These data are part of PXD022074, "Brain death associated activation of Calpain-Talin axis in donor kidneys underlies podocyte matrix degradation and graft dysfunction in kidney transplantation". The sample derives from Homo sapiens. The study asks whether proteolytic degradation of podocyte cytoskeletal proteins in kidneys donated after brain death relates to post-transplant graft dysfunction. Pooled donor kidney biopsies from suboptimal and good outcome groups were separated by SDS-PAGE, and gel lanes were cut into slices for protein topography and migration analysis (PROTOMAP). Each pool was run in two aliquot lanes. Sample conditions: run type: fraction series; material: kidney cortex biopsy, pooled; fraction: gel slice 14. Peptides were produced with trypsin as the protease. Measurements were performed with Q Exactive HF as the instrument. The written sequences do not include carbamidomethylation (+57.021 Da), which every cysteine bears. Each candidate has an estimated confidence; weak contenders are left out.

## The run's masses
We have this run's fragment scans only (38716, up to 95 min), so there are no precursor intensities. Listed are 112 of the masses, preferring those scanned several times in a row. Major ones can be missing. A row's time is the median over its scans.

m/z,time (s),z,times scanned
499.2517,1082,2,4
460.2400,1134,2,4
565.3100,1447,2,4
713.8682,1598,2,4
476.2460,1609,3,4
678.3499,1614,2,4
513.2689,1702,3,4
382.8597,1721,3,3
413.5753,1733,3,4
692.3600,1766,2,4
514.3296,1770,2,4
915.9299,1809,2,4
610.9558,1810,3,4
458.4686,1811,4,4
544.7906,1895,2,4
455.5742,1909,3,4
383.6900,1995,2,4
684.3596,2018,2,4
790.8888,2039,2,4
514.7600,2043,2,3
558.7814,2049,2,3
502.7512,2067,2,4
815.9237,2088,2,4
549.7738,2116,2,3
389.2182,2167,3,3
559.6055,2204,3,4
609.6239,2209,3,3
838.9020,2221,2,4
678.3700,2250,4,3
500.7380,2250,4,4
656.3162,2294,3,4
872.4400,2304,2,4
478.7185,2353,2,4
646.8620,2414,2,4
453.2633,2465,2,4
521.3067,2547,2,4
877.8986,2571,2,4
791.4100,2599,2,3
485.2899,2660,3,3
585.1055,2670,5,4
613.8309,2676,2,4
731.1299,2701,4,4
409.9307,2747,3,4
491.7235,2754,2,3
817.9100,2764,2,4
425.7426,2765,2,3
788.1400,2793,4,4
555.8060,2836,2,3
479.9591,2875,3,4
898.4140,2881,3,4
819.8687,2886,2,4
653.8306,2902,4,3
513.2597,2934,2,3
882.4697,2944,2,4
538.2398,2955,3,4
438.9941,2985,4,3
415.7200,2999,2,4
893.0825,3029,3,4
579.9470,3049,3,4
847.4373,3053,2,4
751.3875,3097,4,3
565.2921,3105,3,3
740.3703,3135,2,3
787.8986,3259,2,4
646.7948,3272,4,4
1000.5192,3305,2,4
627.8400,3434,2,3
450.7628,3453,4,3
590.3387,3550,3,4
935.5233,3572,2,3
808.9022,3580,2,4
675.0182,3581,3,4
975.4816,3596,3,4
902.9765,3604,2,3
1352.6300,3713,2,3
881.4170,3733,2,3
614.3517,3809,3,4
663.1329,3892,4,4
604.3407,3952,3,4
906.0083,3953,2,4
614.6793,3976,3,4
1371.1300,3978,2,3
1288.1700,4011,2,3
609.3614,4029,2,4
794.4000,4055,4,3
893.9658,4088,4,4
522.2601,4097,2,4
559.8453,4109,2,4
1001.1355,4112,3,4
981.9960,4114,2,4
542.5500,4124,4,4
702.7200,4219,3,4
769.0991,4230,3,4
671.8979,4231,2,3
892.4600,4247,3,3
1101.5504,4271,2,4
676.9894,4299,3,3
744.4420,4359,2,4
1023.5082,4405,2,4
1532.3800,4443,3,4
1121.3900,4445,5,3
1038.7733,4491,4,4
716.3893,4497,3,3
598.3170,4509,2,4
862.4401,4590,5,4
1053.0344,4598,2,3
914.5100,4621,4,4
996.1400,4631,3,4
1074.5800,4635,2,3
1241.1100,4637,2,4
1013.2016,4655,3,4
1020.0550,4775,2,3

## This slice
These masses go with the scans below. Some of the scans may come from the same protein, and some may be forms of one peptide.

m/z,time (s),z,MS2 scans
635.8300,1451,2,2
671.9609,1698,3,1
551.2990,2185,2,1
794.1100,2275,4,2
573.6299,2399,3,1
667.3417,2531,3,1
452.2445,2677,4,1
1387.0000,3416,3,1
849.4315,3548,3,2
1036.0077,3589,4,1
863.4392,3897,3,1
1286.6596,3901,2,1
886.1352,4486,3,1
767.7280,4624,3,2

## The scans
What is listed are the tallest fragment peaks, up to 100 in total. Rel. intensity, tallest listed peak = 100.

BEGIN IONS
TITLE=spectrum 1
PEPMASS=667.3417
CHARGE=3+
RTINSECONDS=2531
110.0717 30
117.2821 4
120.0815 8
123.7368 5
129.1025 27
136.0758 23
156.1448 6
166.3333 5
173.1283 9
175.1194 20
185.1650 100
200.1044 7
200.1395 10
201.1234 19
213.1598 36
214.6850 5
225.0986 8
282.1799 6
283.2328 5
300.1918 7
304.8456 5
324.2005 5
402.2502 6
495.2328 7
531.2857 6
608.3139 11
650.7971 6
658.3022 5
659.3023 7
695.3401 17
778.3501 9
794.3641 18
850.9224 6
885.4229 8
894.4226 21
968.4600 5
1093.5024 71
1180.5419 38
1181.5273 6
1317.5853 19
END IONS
Peak annotations: Imm-H at 110.0717 | Imm-F at 120.0815 | int LS-CO at 173.1283 | y1 at 175.1194 | a2 at 185.1650 | int AQ at 200.1044 | int LS at 201.1234 | b2 at 213.1598 | int HS at 225.0986 | b3-H2O at 282.1799 | b3 at 300.1918 | y3 at 402.2502 | y4 at 531.2857 | y11-NH3²⁺ at 650.7971 | y11²⁺ at 659.3023 | y6 at 778.3501 | y14²⁺ at 794.3641 | y15²⁺ at 850.9224 | y16-H2O²⁺ at 885.4229 | y16²⁺ at 894.4226 | y9 at 1093.5024 | y10 at 1180.5419 | y11 at 1317.5853
Call: VLSIAQAHSPAFSCEQVR
Probability correct: 99%
Other candidates: none found
Source protein: Monocyte differentiation antigen CD14 (CD14, P08571)

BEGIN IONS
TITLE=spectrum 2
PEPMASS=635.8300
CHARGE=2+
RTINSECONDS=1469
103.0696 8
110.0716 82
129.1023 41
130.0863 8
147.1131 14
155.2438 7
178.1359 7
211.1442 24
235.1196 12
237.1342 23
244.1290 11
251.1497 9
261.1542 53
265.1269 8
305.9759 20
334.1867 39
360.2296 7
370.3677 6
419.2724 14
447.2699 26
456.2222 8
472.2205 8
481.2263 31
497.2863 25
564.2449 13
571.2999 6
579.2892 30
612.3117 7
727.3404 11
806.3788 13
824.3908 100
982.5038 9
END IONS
Peak annotations: Imm-H at 110.0716 | y1-H2O at 129.1023 | y1-NH3 at 130.0863 | y1 at 147.1131 | b2 at 211.1442 | int HP at 235.1196 | int VH at 237.1342 | y2-NH3 at 244.1290 | y2 at 261.1542 | int PVH at 334.1867 | y3 at 360.2296 | b4 at 447.2699 | b8²⁺ at 456.2222 | y8-H2O²⁺ at 472.2205 | y8²⁺ at 481.2263 | y4 at 497.2863 | int PN(+0.98)DHV at 564.2449 | y10²⁺ at 579.2892 | y5 at 612.3117 | y6 at 727.3404 | y7-H2O at 806.3788 | y7 at 824.3908
Call: IPVHPN(+0.98)DHVNK
Probability correct: 99%
Other candidates: none found
Source protein: Fumarate hydratase, mitochondrial (FH, P07954)

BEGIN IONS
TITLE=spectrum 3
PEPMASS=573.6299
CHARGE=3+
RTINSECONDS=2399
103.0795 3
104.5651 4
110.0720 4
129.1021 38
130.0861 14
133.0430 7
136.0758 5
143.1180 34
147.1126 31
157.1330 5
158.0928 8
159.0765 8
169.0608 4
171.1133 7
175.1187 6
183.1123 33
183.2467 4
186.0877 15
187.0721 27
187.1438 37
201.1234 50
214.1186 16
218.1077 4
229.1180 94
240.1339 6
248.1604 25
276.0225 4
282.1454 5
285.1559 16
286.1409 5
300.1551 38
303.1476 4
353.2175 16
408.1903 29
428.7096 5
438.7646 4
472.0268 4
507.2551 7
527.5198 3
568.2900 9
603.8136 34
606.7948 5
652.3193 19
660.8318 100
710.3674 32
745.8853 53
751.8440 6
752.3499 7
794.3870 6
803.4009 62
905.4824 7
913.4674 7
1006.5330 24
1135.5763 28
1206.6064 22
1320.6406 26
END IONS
Peak annotations: y1-H2O at 129.1021 | y1-NH3 at 130.0861 | Imm-C(cam) at 133.0430 | int AV-CO at 143.1180 | y1 at 147.1126 | int NA-CO at 158.0928 | int DA-CO at 159.0765 | int AV at 171.1133 | int NA at 186.0877 | int DA at 187.0721 | a2 at 201.1234 | int VN at 214.1186 | b2 at 229.1180 | y2 at 248.1604 | b3-H2O at 282.1454 | int AVN at 285.1559 | int DAV at 286.1409 | b3 at 300.1551 | y3 at 408.1903 | y4 at 507.2551 | y9²⁺ at 568.2900 | y10²⁺ at 603.8136 | y11-NH3²⁺ at 652.3193 | y11²⁺ at 660.8318 | y12²⁺ at 710.3674 | y13²⁺ at 745.8853 | y14-H2O²⁺ at 794.3870 | y14²⁺ at 803.4009 | y7 at 905.4824 | y8 at 1006.5330 | y9 at 1135.5763 | y10 at 1206.6064
Call: IDAVNAETIREVCTK
Probability correct: 99%
Other candidates: none found
Source protein: Mitochondrial-processing peptidase subunit beta (PMPCB, O75439)

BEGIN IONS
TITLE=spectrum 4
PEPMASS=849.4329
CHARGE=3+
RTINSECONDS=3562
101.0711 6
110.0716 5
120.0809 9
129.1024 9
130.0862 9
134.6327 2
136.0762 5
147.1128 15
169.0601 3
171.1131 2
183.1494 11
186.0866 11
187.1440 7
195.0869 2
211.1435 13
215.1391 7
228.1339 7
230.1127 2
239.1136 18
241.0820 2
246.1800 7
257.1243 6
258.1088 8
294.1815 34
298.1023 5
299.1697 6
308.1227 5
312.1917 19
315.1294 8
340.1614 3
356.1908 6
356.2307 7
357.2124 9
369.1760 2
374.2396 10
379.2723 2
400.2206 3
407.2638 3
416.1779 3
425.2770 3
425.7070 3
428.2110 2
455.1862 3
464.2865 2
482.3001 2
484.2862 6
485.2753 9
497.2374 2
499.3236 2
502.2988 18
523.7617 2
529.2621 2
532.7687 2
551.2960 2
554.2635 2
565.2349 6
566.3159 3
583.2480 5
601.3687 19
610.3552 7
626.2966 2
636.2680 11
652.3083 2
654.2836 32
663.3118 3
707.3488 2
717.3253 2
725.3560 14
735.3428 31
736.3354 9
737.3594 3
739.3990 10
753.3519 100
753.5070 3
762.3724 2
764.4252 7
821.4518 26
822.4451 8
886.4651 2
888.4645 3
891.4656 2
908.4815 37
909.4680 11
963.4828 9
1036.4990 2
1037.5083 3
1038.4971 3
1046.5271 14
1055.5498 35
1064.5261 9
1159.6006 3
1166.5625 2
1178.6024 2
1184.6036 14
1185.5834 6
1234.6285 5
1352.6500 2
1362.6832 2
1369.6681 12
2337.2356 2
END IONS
Peak annotations: Imm-Q at 101.0711 | Imm-H at 110.0716 | Imm-F at 120.0809 | y1-H2O at 129.1024 | y1-NH3 at 130.0862 | Imm-Y at 136.0762 | y1 at 147.1128 | int AV at 171.1131 | int PL-CO at 183.1494 | int GQ at 186.0866 | int LT-CO at 187.1440 | int PL at 211.1435 | int LT at 215.1391 | int VQ at 228.1339 | int TQ at 230.1127 | b2 at 239.1136 | y2 at 246.1800 | int QQ at 257.1243 | int QE at 258.1088 | int PLT-H2O at 294.1815 | int LGQ at 299.1697 | int SGY at 308.1227 | int PLT at 312.1917 | int QDA at 315.1294 | b3 at 340.1614 | int VQQ at 356.1908 | y3-H2O at 356.2307 | y3-NH3 at 357.2124 | y3 at 374.2396 | int TLGQ at 400.2206 | int TQDA at 416.1779 | int PLTL at 425.2770 | b8²⁺ at 425.7070 | int LGQE at 428.2110 | int PLTLG at 482.3001 | y4-H2O at 484.2862 | y4-NH3 at 485.2753 | y4 at 502.2988 | b10-H2O²⁺ at 523.7617 | b10²⁺ at 532.7687 | b5-H2O at 565.2349 | b5 at 583.2480 | y5 at 601.3687 | int PLTLGQ at 610.3552 | b6-H2O at 636.2680 | b6 at 654.2836 | a7 at 725.3560 | b7-H2O at 735.3428 | b7-NH3 at 736.3354 | b14-H2O²⁺ at 737.3594 | b7 at 753.3519 | y6 at 764.4252 | y7 at 821.4518 | y16-H2O²⁺ at 888.4645 | y8-NH3 at 891.4656 | y8 at 908.4815 | b9 at 963.4828 | b10-H2O at 1046.5271 | y9 at 1055.5498 | b10 at 1064.5261 | b11-H2O at 1159.6006 | y10 at 1184.6036 | b12 at 1234.6285 | y12-NH3 at 1352.6500 | b13 at 1362.6832 | y12 at 1369.6681
Call: THTQDAVPLTLGQEFSGYVQQVK
Probability correct: 99%
Other candidates: none found
Source protein: Fumarate hydratase, mitochondrial (FH, P07954)

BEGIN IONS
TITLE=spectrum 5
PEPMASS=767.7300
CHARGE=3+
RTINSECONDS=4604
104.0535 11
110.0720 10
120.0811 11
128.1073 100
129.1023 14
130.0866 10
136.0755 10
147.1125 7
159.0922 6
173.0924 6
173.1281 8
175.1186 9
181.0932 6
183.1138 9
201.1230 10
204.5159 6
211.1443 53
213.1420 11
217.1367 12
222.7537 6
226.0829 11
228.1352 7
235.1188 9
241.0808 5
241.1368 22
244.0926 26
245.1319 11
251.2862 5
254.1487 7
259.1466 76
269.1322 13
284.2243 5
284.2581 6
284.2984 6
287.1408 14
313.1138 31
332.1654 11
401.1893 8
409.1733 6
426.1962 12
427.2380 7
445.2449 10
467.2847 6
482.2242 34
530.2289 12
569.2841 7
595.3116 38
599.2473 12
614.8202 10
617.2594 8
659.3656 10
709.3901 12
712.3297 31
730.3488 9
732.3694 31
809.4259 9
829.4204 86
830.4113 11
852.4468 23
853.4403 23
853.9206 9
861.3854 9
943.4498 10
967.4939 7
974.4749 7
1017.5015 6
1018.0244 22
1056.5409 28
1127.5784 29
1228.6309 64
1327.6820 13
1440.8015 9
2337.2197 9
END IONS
Peak annotations: Imm-M at 104.0535 | Imm-H at 110.0720 | y1-H2O at 129.1023 | y1-NH3 at 130.0866 | Imm-Y at 136.0755 | y1 at 147.1125 | int TA at 173.0924 | int SL-CO at 173.1281 | int SL-H2O at 183.1138 | int SL at 201.1230 | int LM-CO at 217.1367 | int NE-H2O at 226.0829 | int LN at 228.1352 | int PH at 235.1188 | int NE at 244.0926 | int LM at 245.1319 | a2 at 259.1466 | b2-H2O at 269.1322 | b2 at 287.1408 | int SLM at 332.1654 | b3 at 401.1893 | int SLML at 445.2449 | y4 at 482.2242 | b4 at 530.2289 | y5 at 595.3116 | b5-H2O at 599.2473 | y11²⁺ at 614.8202 | b5 at 617.2594 | b6-H2O at 712.3297 | b6 at 730.3488 | y6 at 732.3694 | y7 at 829.4204 | b15²⁺ at 853.9206 | b7 at 861.3854 | y8 at 943.4498 | b8 at 974.4749 | y9 at 1056.5409 | y10 at 1127.5784 | y11 at 1228.6309 | y12 at 1327.6820 | y13 at 1440.8015
Call: (+26.02)-LM(+15.99)NESLMLVTALNPHIGYDK
Probability correct: 90%
Other candidates: none found
Source protein: Fumarate hydratase, mitochondrial (FH, P07954)

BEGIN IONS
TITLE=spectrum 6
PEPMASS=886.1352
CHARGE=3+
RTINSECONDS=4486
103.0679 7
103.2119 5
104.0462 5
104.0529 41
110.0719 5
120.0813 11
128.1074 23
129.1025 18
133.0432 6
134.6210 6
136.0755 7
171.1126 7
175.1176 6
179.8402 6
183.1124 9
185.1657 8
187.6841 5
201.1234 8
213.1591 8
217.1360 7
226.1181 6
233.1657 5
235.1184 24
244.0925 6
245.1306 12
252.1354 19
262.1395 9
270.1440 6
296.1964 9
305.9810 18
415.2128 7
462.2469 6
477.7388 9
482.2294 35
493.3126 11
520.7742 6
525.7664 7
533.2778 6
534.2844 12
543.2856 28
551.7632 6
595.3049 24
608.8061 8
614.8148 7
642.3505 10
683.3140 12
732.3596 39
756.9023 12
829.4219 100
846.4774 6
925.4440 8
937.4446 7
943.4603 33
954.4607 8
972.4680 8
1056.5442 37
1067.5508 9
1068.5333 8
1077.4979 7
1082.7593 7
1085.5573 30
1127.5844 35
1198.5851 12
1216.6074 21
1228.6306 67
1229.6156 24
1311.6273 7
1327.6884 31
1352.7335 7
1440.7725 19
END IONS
Relative to scan 5, this peptide measures about 355.22 Da heavier. Shared peaks include scan 5's y7, y8, y9, y10, y11, y11²⁺, y12 and y13. Shifted by that mass: that scan's b5 to 972.4680 (b8 here), b6 to 1085.5573 (b9 here), b7 to 1216.6074 (b10 here).
Peak annotations: Imm-M at 104.0529 | Imm-H at 110.0719 | a1 at 128.1074 | y1-H2O at 129.1025 | Imm-Y at 136.0755 | int IG at 171.1126 | int SL-H2O at 183.1124 | int LV-CO at 185.1657 | int SL at 201.1234 | int LV at 213.1591 | int LM-CO at 217.1360 | int PH at 235.1184 | int NE at 244.0925 | int LM at 245.1306 | b2-H2O at 252.1354 | y2 at 262.1395 | b2 at 270.1440 | y7²⁺ at 415.2128 | int LNPH at 462.2469 | b8-H2O²⁺ at 477.7388 | y4 at 482.2294 | b4-H2O at 493.3126 | b9-H2O²⁺ at 534.2844 | b9²⁺ at 543.2856 | y5 at 595.3049 | b10²⁺ at 608.8061 | y11²⁺ at 614.8148 | int PHIGYD at 683.3140 | y6 at 732.3596 | b13-NH3²⁺ at 756.9023 | y7 at 829.4219 | y8-H2O at 925.4440 | y8 at 943.4603 | b8-H2O at 954.4607 | b8 at 972.4680 | y9 at 1056.5442 | b9-H2O at 1067.5508 | b9-NH3 at 1068.5333 | b9 at 1085.5573 | y10 at 1127.5844 | b10-H2O at 1198.5851 | b10 at 1216.6074 | y11 at 1228.6306 | y12 at 1327.6884 | y13 at 1440.7725
Call: (+42.01)-INKLMNESLMLVTALNPHIGYDK
Probability correct: 55%
Other candidates: none found
Source protein: Fumarate hydratase, mitochondrial (FH, P07954), if the peptide is right

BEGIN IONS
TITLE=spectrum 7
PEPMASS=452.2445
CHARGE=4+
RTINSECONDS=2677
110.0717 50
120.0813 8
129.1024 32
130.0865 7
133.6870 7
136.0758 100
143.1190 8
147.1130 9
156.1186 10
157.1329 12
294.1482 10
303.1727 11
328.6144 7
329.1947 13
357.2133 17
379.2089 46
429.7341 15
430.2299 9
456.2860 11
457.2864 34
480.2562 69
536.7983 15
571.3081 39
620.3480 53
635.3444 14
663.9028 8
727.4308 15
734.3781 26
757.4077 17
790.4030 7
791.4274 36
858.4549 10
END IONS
Peak annotations: Imm-H at 110.0717 | Imm-Y at 136.0758 | y3 at 329.1947 | b3 at 357.2133 | y6²⁺ at 379.2089 | y7²⁺ at 429.7341 | b4 at 456.2860 | y4 at 457.2864 | y8²⁺ at 480.2562 | y9²⁺ at 536.7983 | b5 at 571.3081 | y5 at 620.3480 | b6 at 734.3781 | y6 at 757.4077 | y7 at 858.4549
Call: KDLVDYITTHYKGPR
Probability correct: 99%
Other candidates: none found
Source protein: Mitochondrial-processing peptidase subunit beta (PMPCB, O75439)

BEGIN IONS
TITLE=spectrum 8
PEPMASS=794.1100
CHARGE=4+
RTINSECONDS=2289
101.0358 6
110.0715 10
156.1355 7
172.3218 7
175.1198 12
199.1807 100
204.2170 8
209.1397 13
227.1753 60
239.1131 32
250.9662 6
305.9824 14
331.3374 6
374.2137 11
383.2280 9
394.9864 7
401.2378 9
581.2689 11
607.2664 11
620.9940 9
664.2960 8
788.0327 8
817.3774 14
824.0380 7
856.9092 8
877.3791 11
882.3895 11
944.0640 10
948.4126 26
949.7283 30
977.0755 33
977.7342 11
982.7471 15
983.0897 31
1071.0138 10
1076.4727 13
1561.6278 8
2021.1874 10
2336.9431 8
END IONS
Peak annotations: Imm-H at 110.0715 | y1 at 175.1198 | a2 at 199.1807 | b2 at 227.1753 | y3 at 374.2137 | y10²⁺ at 607.2664 | y11²⁺ at 664.2960 | y7 at 817.3774 | y21³⁺ at 824.0380 | y22³⁺ at 877.3791 | y8 at 948.4126 | y25³⁺ at 983.0897 | y9 at 1076.4727
Call: LLVSMCQGNRDEN(+0.98)QSINHQMAQEDAQR
Probability correct: 25%
Other candidates: LLVSMCQGN(+0.98)RDENQSINHQMAQEDAQR (25%); LLVSMCQGNRDENQSINHQMAQEDAQR selected as M+1 (20%); LLVSMCQ(+0.98)GNRDENQSINHQMAQEDAQR (5%)
Source protein: Annexin A7 (ANXA7, P20073), if the peptide is right

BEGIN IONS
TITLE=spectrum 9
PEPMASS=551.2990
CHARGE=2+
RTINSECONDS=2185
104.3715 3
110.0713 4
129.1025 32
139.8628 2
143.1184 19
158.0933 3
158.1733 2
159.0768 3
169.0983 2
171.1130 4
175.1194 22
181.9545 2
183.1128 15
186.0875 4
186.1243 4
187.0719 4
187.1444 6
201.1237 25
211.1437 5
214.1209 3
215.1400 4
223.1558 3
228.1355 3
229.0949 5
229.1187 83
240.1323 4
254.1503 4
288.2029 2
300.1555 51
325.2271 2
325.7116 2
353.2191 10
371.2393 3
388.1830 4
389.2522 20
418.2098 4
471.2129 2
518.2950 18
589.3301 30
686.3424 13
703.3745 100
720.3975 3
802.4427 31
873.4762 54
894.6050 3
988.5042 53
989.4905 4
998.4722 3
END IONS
Compared with scan 3, this peptide measures about 617.28 Da lighter. Shared peaks include scan 3's b2 and b3. Shifted by that mass: scan 3's y7 to 288.2029 (y2 here), y8 to 389.2522 (y3 here), y9 to 518.2950 (y4 here), y10 to 589.3301 (y5 here).
Peak annotations: int AV-CO at 143.1184 | y1-NH3 at 158.0933 | int DA-CO at 159.0768 | int AV at 171.1130 | y1 at 175.1194 | int NA at 186.0875 | int VN-CO at 186.1243 | int DA at 187.0719 | int TI-CO at 187.1444 | a2 at 201.1237 | int VN at 214.1209 | int TI at 215.1400 | b2 at 229.1187 | y2 at 288.2029 | b3 at 300.1555 | y3-H2O at 371.2393 | y3 at 389.2522 | y4 at 518.2950 | y5 at 589.3301 | y6-NH3 at 686.3424 | y6 at 703.3745 | y7 at 802.4427 | y8 at 873.4762 | y9 at 988.5042
Call: IDAVNAETIR
Probability correct: 99%
Other candidates: none found
Source protein: Mitochondrial-processing peptidase subunit beta (PMPCB, O75439)

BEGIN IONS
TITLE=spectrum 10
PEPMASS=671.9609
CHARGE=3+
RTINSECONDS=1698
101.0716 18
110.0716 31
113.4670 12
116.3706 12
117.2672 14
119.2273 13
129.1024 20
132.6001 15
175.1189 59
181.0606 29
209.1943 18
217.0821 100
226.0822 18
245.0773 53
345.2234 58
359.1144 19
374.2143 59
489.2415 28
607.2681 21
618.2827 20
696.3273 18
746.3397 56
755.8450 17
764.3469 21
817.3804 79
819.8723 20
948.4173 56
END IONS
Peak annotations: Imm-Q at 101.0716 | Imm-H at 110.0716 | y1 at 175.1189 | a2 at 217.0821 | b2 at 245.0773 | b3 at 359.1144 | y3 at 374.2143 | y4 at 489.2415 | y10²⁺ at 607.2681 | y5 at 618.2827 | y6 at 746.3397 | y13-NH3²⁺ at 755.8450 | y13²⁺ at 764.3469 | y7 at 817.3804 | y14-NH3²⁺ at 819.8723 | y8 at 948.4173
Call: DENQSINHQMAQEDAQR
Probability correct: 99%
Other candidates: none found
Source protein: Annexin A7 (ANXA7, P20073)

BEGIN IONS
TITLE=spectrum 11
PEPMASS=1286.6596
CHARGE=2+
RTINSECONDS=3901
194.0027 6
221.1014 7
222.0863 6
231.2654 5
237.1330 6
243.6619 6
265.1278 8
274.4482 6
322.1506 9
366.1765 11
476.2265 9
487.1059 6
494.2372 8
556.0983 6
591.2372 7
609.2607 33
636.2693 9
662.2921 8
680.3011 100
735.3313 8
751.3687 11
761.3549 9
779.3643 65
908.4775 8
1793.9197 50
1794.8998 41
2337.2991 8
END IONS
Peak annotations: a2 at 237.1330 | b2 at 265.1278 | b3 at 366.1765 | b4-H2O at 476.2265 | b4 at 494.2372 | b5 at 609.2607 | b6-H2O at 662.2921 | b6 at 680.3011 | a7 at 751.3687 | b7-H2O at 761.3549 | b7 at 779.3643 | y8 at 908.4775 | y16 at 1793.9197
Call: (+26.02)-THTQDAVPLTLGQEFSGYVQQVK
Probability correct: 40%
Other candidates: none found
Source protein: Fumarate hydratase, mitochondrial (FH, P07954), if the peptide is right

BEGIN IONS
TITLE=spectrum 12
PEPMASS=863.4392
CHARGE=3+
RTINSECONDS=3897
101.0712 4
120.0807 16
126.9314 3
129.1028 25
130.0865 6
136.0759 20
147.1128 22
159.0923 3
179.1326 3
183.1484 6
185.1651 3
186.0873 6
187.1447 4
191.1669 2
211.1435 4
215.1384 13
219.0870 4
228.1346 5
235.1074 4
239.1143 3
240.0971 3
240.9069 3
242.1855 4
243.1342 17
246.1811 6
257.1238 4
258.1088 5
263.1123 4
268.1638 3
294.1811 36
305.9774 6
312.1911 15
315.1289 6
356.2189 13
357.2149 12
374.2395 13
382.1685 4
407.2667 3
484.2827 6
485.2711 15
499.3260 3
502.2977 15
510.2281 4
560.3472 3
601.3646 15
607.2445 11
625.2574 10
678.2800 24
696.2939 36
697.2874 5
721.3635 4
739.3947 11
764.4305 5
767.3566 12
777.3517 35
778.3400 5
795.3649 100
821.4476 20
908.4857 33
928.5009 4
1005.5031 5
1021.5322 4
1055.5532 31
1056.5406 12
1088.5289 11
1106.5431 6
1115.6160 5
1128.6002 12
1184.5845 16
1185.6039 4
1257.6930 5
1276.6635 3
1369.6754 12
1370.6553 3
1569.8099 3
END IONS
Against scan 4, the neutral mass is about 42.02 Da heavier. The peaks in common include that scan's y4, y5, y6, y7, y8, y9, y10 and y12. Shifted by that mass: that scan's b5 to 625.2574, b6 to 696.2939, b7 to 795.3649, b9 to 1005.5031, b10 to 1106.5431.
Peak annotations: Imm-Q at 101.0712 | Imm-F at 120.0807 | y1-H2O at 129.1028 | y1-NH3 at 130.0865 | Imm-Y at 136.0759 | y1 at 147.1128 | int PL-CO at 183.1484 | int GQ at 186.0873 | int LT-CO at 187.1447 | int PL at 211.1435 | int LT at 215.1384 | int VQ at 228.1346 | int FS at 235.1074 | int HT at 239.1143 | int QE-H2O at 240.0971 | y2 at 246.1811 | int QQ at 257.1238 | int QE at 258.1088 | b2-H2O at 263.1123 | int AVP at 268.1638 | int PLT-H2O at 294.1811 | int PLT at 312.1911 | int QDA at 315.1289 | y3-NH3 at 357.2149 | y3 at 374.2395 | b3 at 382.1685 | y4-NH3 at 485.2711 | y4 at 502.2977 | b4 at 510.2281 | y5 at 601.3646 | b5-H2O at 607.2445 | b5 at 625.2574 | b6-H2O at 678.2800 | b6 at 696.2939 | y6 at 764.4305 | b7-H2O at 777.3517 | b7-NH3 at 778.3400 | b7 at 795.3649 | y7 at 821.4476 | y8 at 908.4857 | b9 at 1005.5031 | y9 at 1055.5532 | b10-H2O at 1088.5289 | b10 at 1106.5431 | y10 at 1184.5845 | b12 at 1276.6635 | y12 at 1369.6754
Call: (+42.01)-THTQDAVPLTLGQEFSGYVQQVK
Probability correct: 90%
Other candidates: none found
Source protein: Fumarate hydratase, mitochondrial (FH, P07954)

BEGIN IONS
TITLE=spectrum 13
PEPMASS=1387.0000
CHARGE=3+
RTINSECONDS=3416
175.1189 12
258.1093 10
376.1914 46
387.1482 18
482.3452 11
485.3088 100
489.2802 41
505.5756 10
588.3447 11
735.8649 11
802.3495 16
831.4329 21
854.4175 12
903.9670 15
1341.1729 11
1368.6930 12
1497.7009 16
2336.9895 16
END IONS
Peak annotations: y1 at 175.1189 | b3 at 258.1093 | y3 at 376.1914 | b4 at 387.1482 | y4 at 489.2802 | y5 at 588.3447 | y7 at 831.4329 | b16²⁺ at 854.4175 | b17²⁺ at 903.9670 | b14 at 1497.7009
Call: AADEVAEGKLNDHFPLVVWQTGSGTQTNM(+15.99)NVNEVISNR selected as M+2
Probability correct: 30%
Other candidates: AADEVAEGKLNDHFPLVVWQTGSGTQTN(+0.98)M(+15.99)NVNEVISNR selected as M+1 (25%); AADEVAEGKLNDHFPLVVWQTGSGTQTNM(+15.99)N(+0.98)VNEVISNR selected as M+1 (15%); AADEVAEGKLNDHFPLVVWQ(+0.98)TGSGTQTNM(+15.99)NVNEVISNR selected as M+1 (5%)
A deamidated peptide is hard to tell from a heavier isotope of the unmodified one.
Source protein: Fumarate hydratase, mitochondrial (FH, P07954), if the peptide is right

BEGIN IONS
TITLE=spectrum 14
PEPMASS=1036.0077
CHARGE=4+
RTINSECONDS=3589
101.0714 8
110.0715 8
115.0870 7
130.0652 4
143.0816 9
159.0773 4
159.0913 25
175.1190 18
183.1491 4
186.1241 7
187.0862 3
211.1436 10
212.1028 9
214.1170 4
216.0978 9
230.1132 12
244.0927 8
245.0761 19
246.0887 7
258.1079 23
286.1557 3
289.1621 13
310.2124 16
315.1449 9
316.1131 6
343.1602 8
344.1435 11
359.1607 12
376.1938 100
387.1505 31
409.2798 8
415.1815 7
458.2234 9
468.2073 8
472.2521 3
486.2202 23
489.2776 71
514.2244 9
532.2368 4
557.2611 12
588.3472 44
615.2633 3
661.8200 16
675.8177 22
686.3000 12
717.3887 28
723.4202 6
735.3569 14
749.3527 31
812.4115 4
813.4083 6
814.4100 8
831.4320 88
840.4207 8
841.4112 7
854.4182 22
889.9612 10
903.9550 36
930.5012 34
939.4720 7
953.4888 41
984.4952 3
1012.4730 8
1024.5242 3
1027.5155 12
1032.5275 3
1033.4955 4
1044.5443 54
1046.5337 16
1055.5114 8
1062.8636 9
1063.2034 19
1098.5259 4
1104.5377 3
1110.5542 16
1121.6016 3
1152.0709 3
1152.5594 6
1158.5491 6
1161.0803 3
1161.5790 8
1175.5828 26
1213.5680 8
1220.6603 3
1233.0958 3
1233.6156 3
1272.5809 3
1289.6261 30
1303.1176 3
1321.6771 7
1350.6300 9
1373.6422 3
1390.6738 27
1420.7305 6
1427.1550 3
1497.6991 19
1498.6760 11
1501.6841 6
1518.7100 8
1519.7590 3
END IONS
Peak annotations: Imm-Q at 101.0714 | Imm-H at 110.0715 | a2 at 115.0870 | b2 at 143.0816 | int TG at 159.0773 | Imm-W at 159.0913 | y1 at 175.1190 | int PL-CO at 183.1491 | int GK at 186.1241 | int PL at 211.1436 | int NV at 214.1170 | int TN at 216.0978 | a3 at 230.1132 | int NE at 244.0927 | int DE at 245.0761 | int NM at 246.0887 | b3 at 258.1079 | int VW at 286.1557 | y2 at 289.1621 | int PLV at 310.2124 | int WQ at 315.1449 | int ADE at 316.1131 | int LND at 343.1602 | int DEV at 344.1435 | y3 at 376.1938 | b4 at 387.1505 | int PLVV at 409.2798 | int ADEV at 415.1815 | a5 at 458.2234 | b5-H2O at 468.2073 | y4-NH3 at 472.2521 | b5 at 486.2202 | y4 at 489.2776 | b6 at 557.2611 | y5 at 588.3472 | b13²⁺ at 675.8177 | b7 at 686.3000 | y6 at 717.3887 | int PLVVWQ at 723.4202 | b14²⁺ at 749.3527 | y7-NH3 at 814.4100 | y7 at 831.4320 | b24³⁺ at 841.4112 | b16²⁺ at 854.4182 | b17²⁺ at 903.9550 | y8 at 930.5012 | b18²⁺ at 953.4888 | b10 at 984.4952 | y9-NH3 at 1027.5155 | y9 at 1044.5443 | b19²⁺ at 1046.5337 | b20²⁺ at 1110.5542 | b21-H2O²⁺ at 1152.0709 | y10-NH3 at 1158.5491 | b21²⁺ at 1161.0803 | b21²⁺+i at 1161.5790 | y10 at 1175.5828 | b12 at 1213.5680 | y11 at 1289.6261 | b13 at 1350.6300 | y12-NH3 at 1373.6422 | y12 at 1390.6738 | b14 at 1497.6991
Call: AADEVAEGKLNDHFPLVVWQTGSGTQTNMNVNEVISNR
Probability correct: 99%
Other candidates: none found
Source protein: Fumarate hydratase, mitochondrial (FH, P07954)

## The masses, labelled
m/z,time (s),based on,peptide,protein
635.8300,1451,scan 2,IPVHPN(+0.98)DHVNK,FH
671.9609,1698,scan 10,DENQSINHQMAQEDAQR,ANXA7
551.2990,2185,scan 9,IDAVNAETIR,PMPCB
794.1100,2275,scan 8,LLVSMCQGNRDEN(+0.98)QSINHQMAQEDAQR (only a guess),"ANXA7, if the peptide is right"
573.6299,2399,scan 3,IDAVNAETIREVCTK,PMPCB
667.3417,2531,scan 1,VLSIAQAHSPAFSCEQVR,CD14
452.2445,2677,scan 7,KDLVDYITTHYKGPR,PMPCB
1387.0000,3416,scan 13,AADEVAEGKLNDHFPLVVWQTGSGTQTNM(+15.99)NVNEVISNR selected as M+2 (only a guess),"FH, if the peptide is right"
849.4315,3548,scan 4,THTQDAVPLTLGQEFSGYVQQVK,FH
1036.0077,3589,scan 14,AADEVAEGKLNDHFPLVVWQTGSGTQTNMNVNEVISNR,FH
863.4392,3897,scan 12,(+42.01)-THTQDAVPLTLGQEFSGYVQQVK,FH
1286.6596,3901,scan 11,(+26.02)-THTQDAVPLTLGQEFSGYVQQVK (only a guess),"FH, if the peptide is right"
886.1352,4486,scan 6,(+42.01)-INKLMNESLMLVTALNPHIGYDK (uncertain),"FH, if the peptide is right"
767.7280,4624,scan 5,(+26.02)-LM(+15.99)NESLMLVTALNPHIGYDK,FH

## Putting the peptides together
- Scans 2, 4, 5, 12 and 14: 4 peptides of Fumarate hydratase, mitochondrial (FH, P07954). These scans cover residues 123-160, 173-183, 234-256 and 448-467 of its 510 residues. Scans 6, 11 and 13 may belong here too.
- Scans 3, 7 and 9: 3 peptides of Mitochondrial-processing peptidase subunit beta (PMPCB, O75439). These scans cover residues 224-238 and 442-456 of its 489 residues.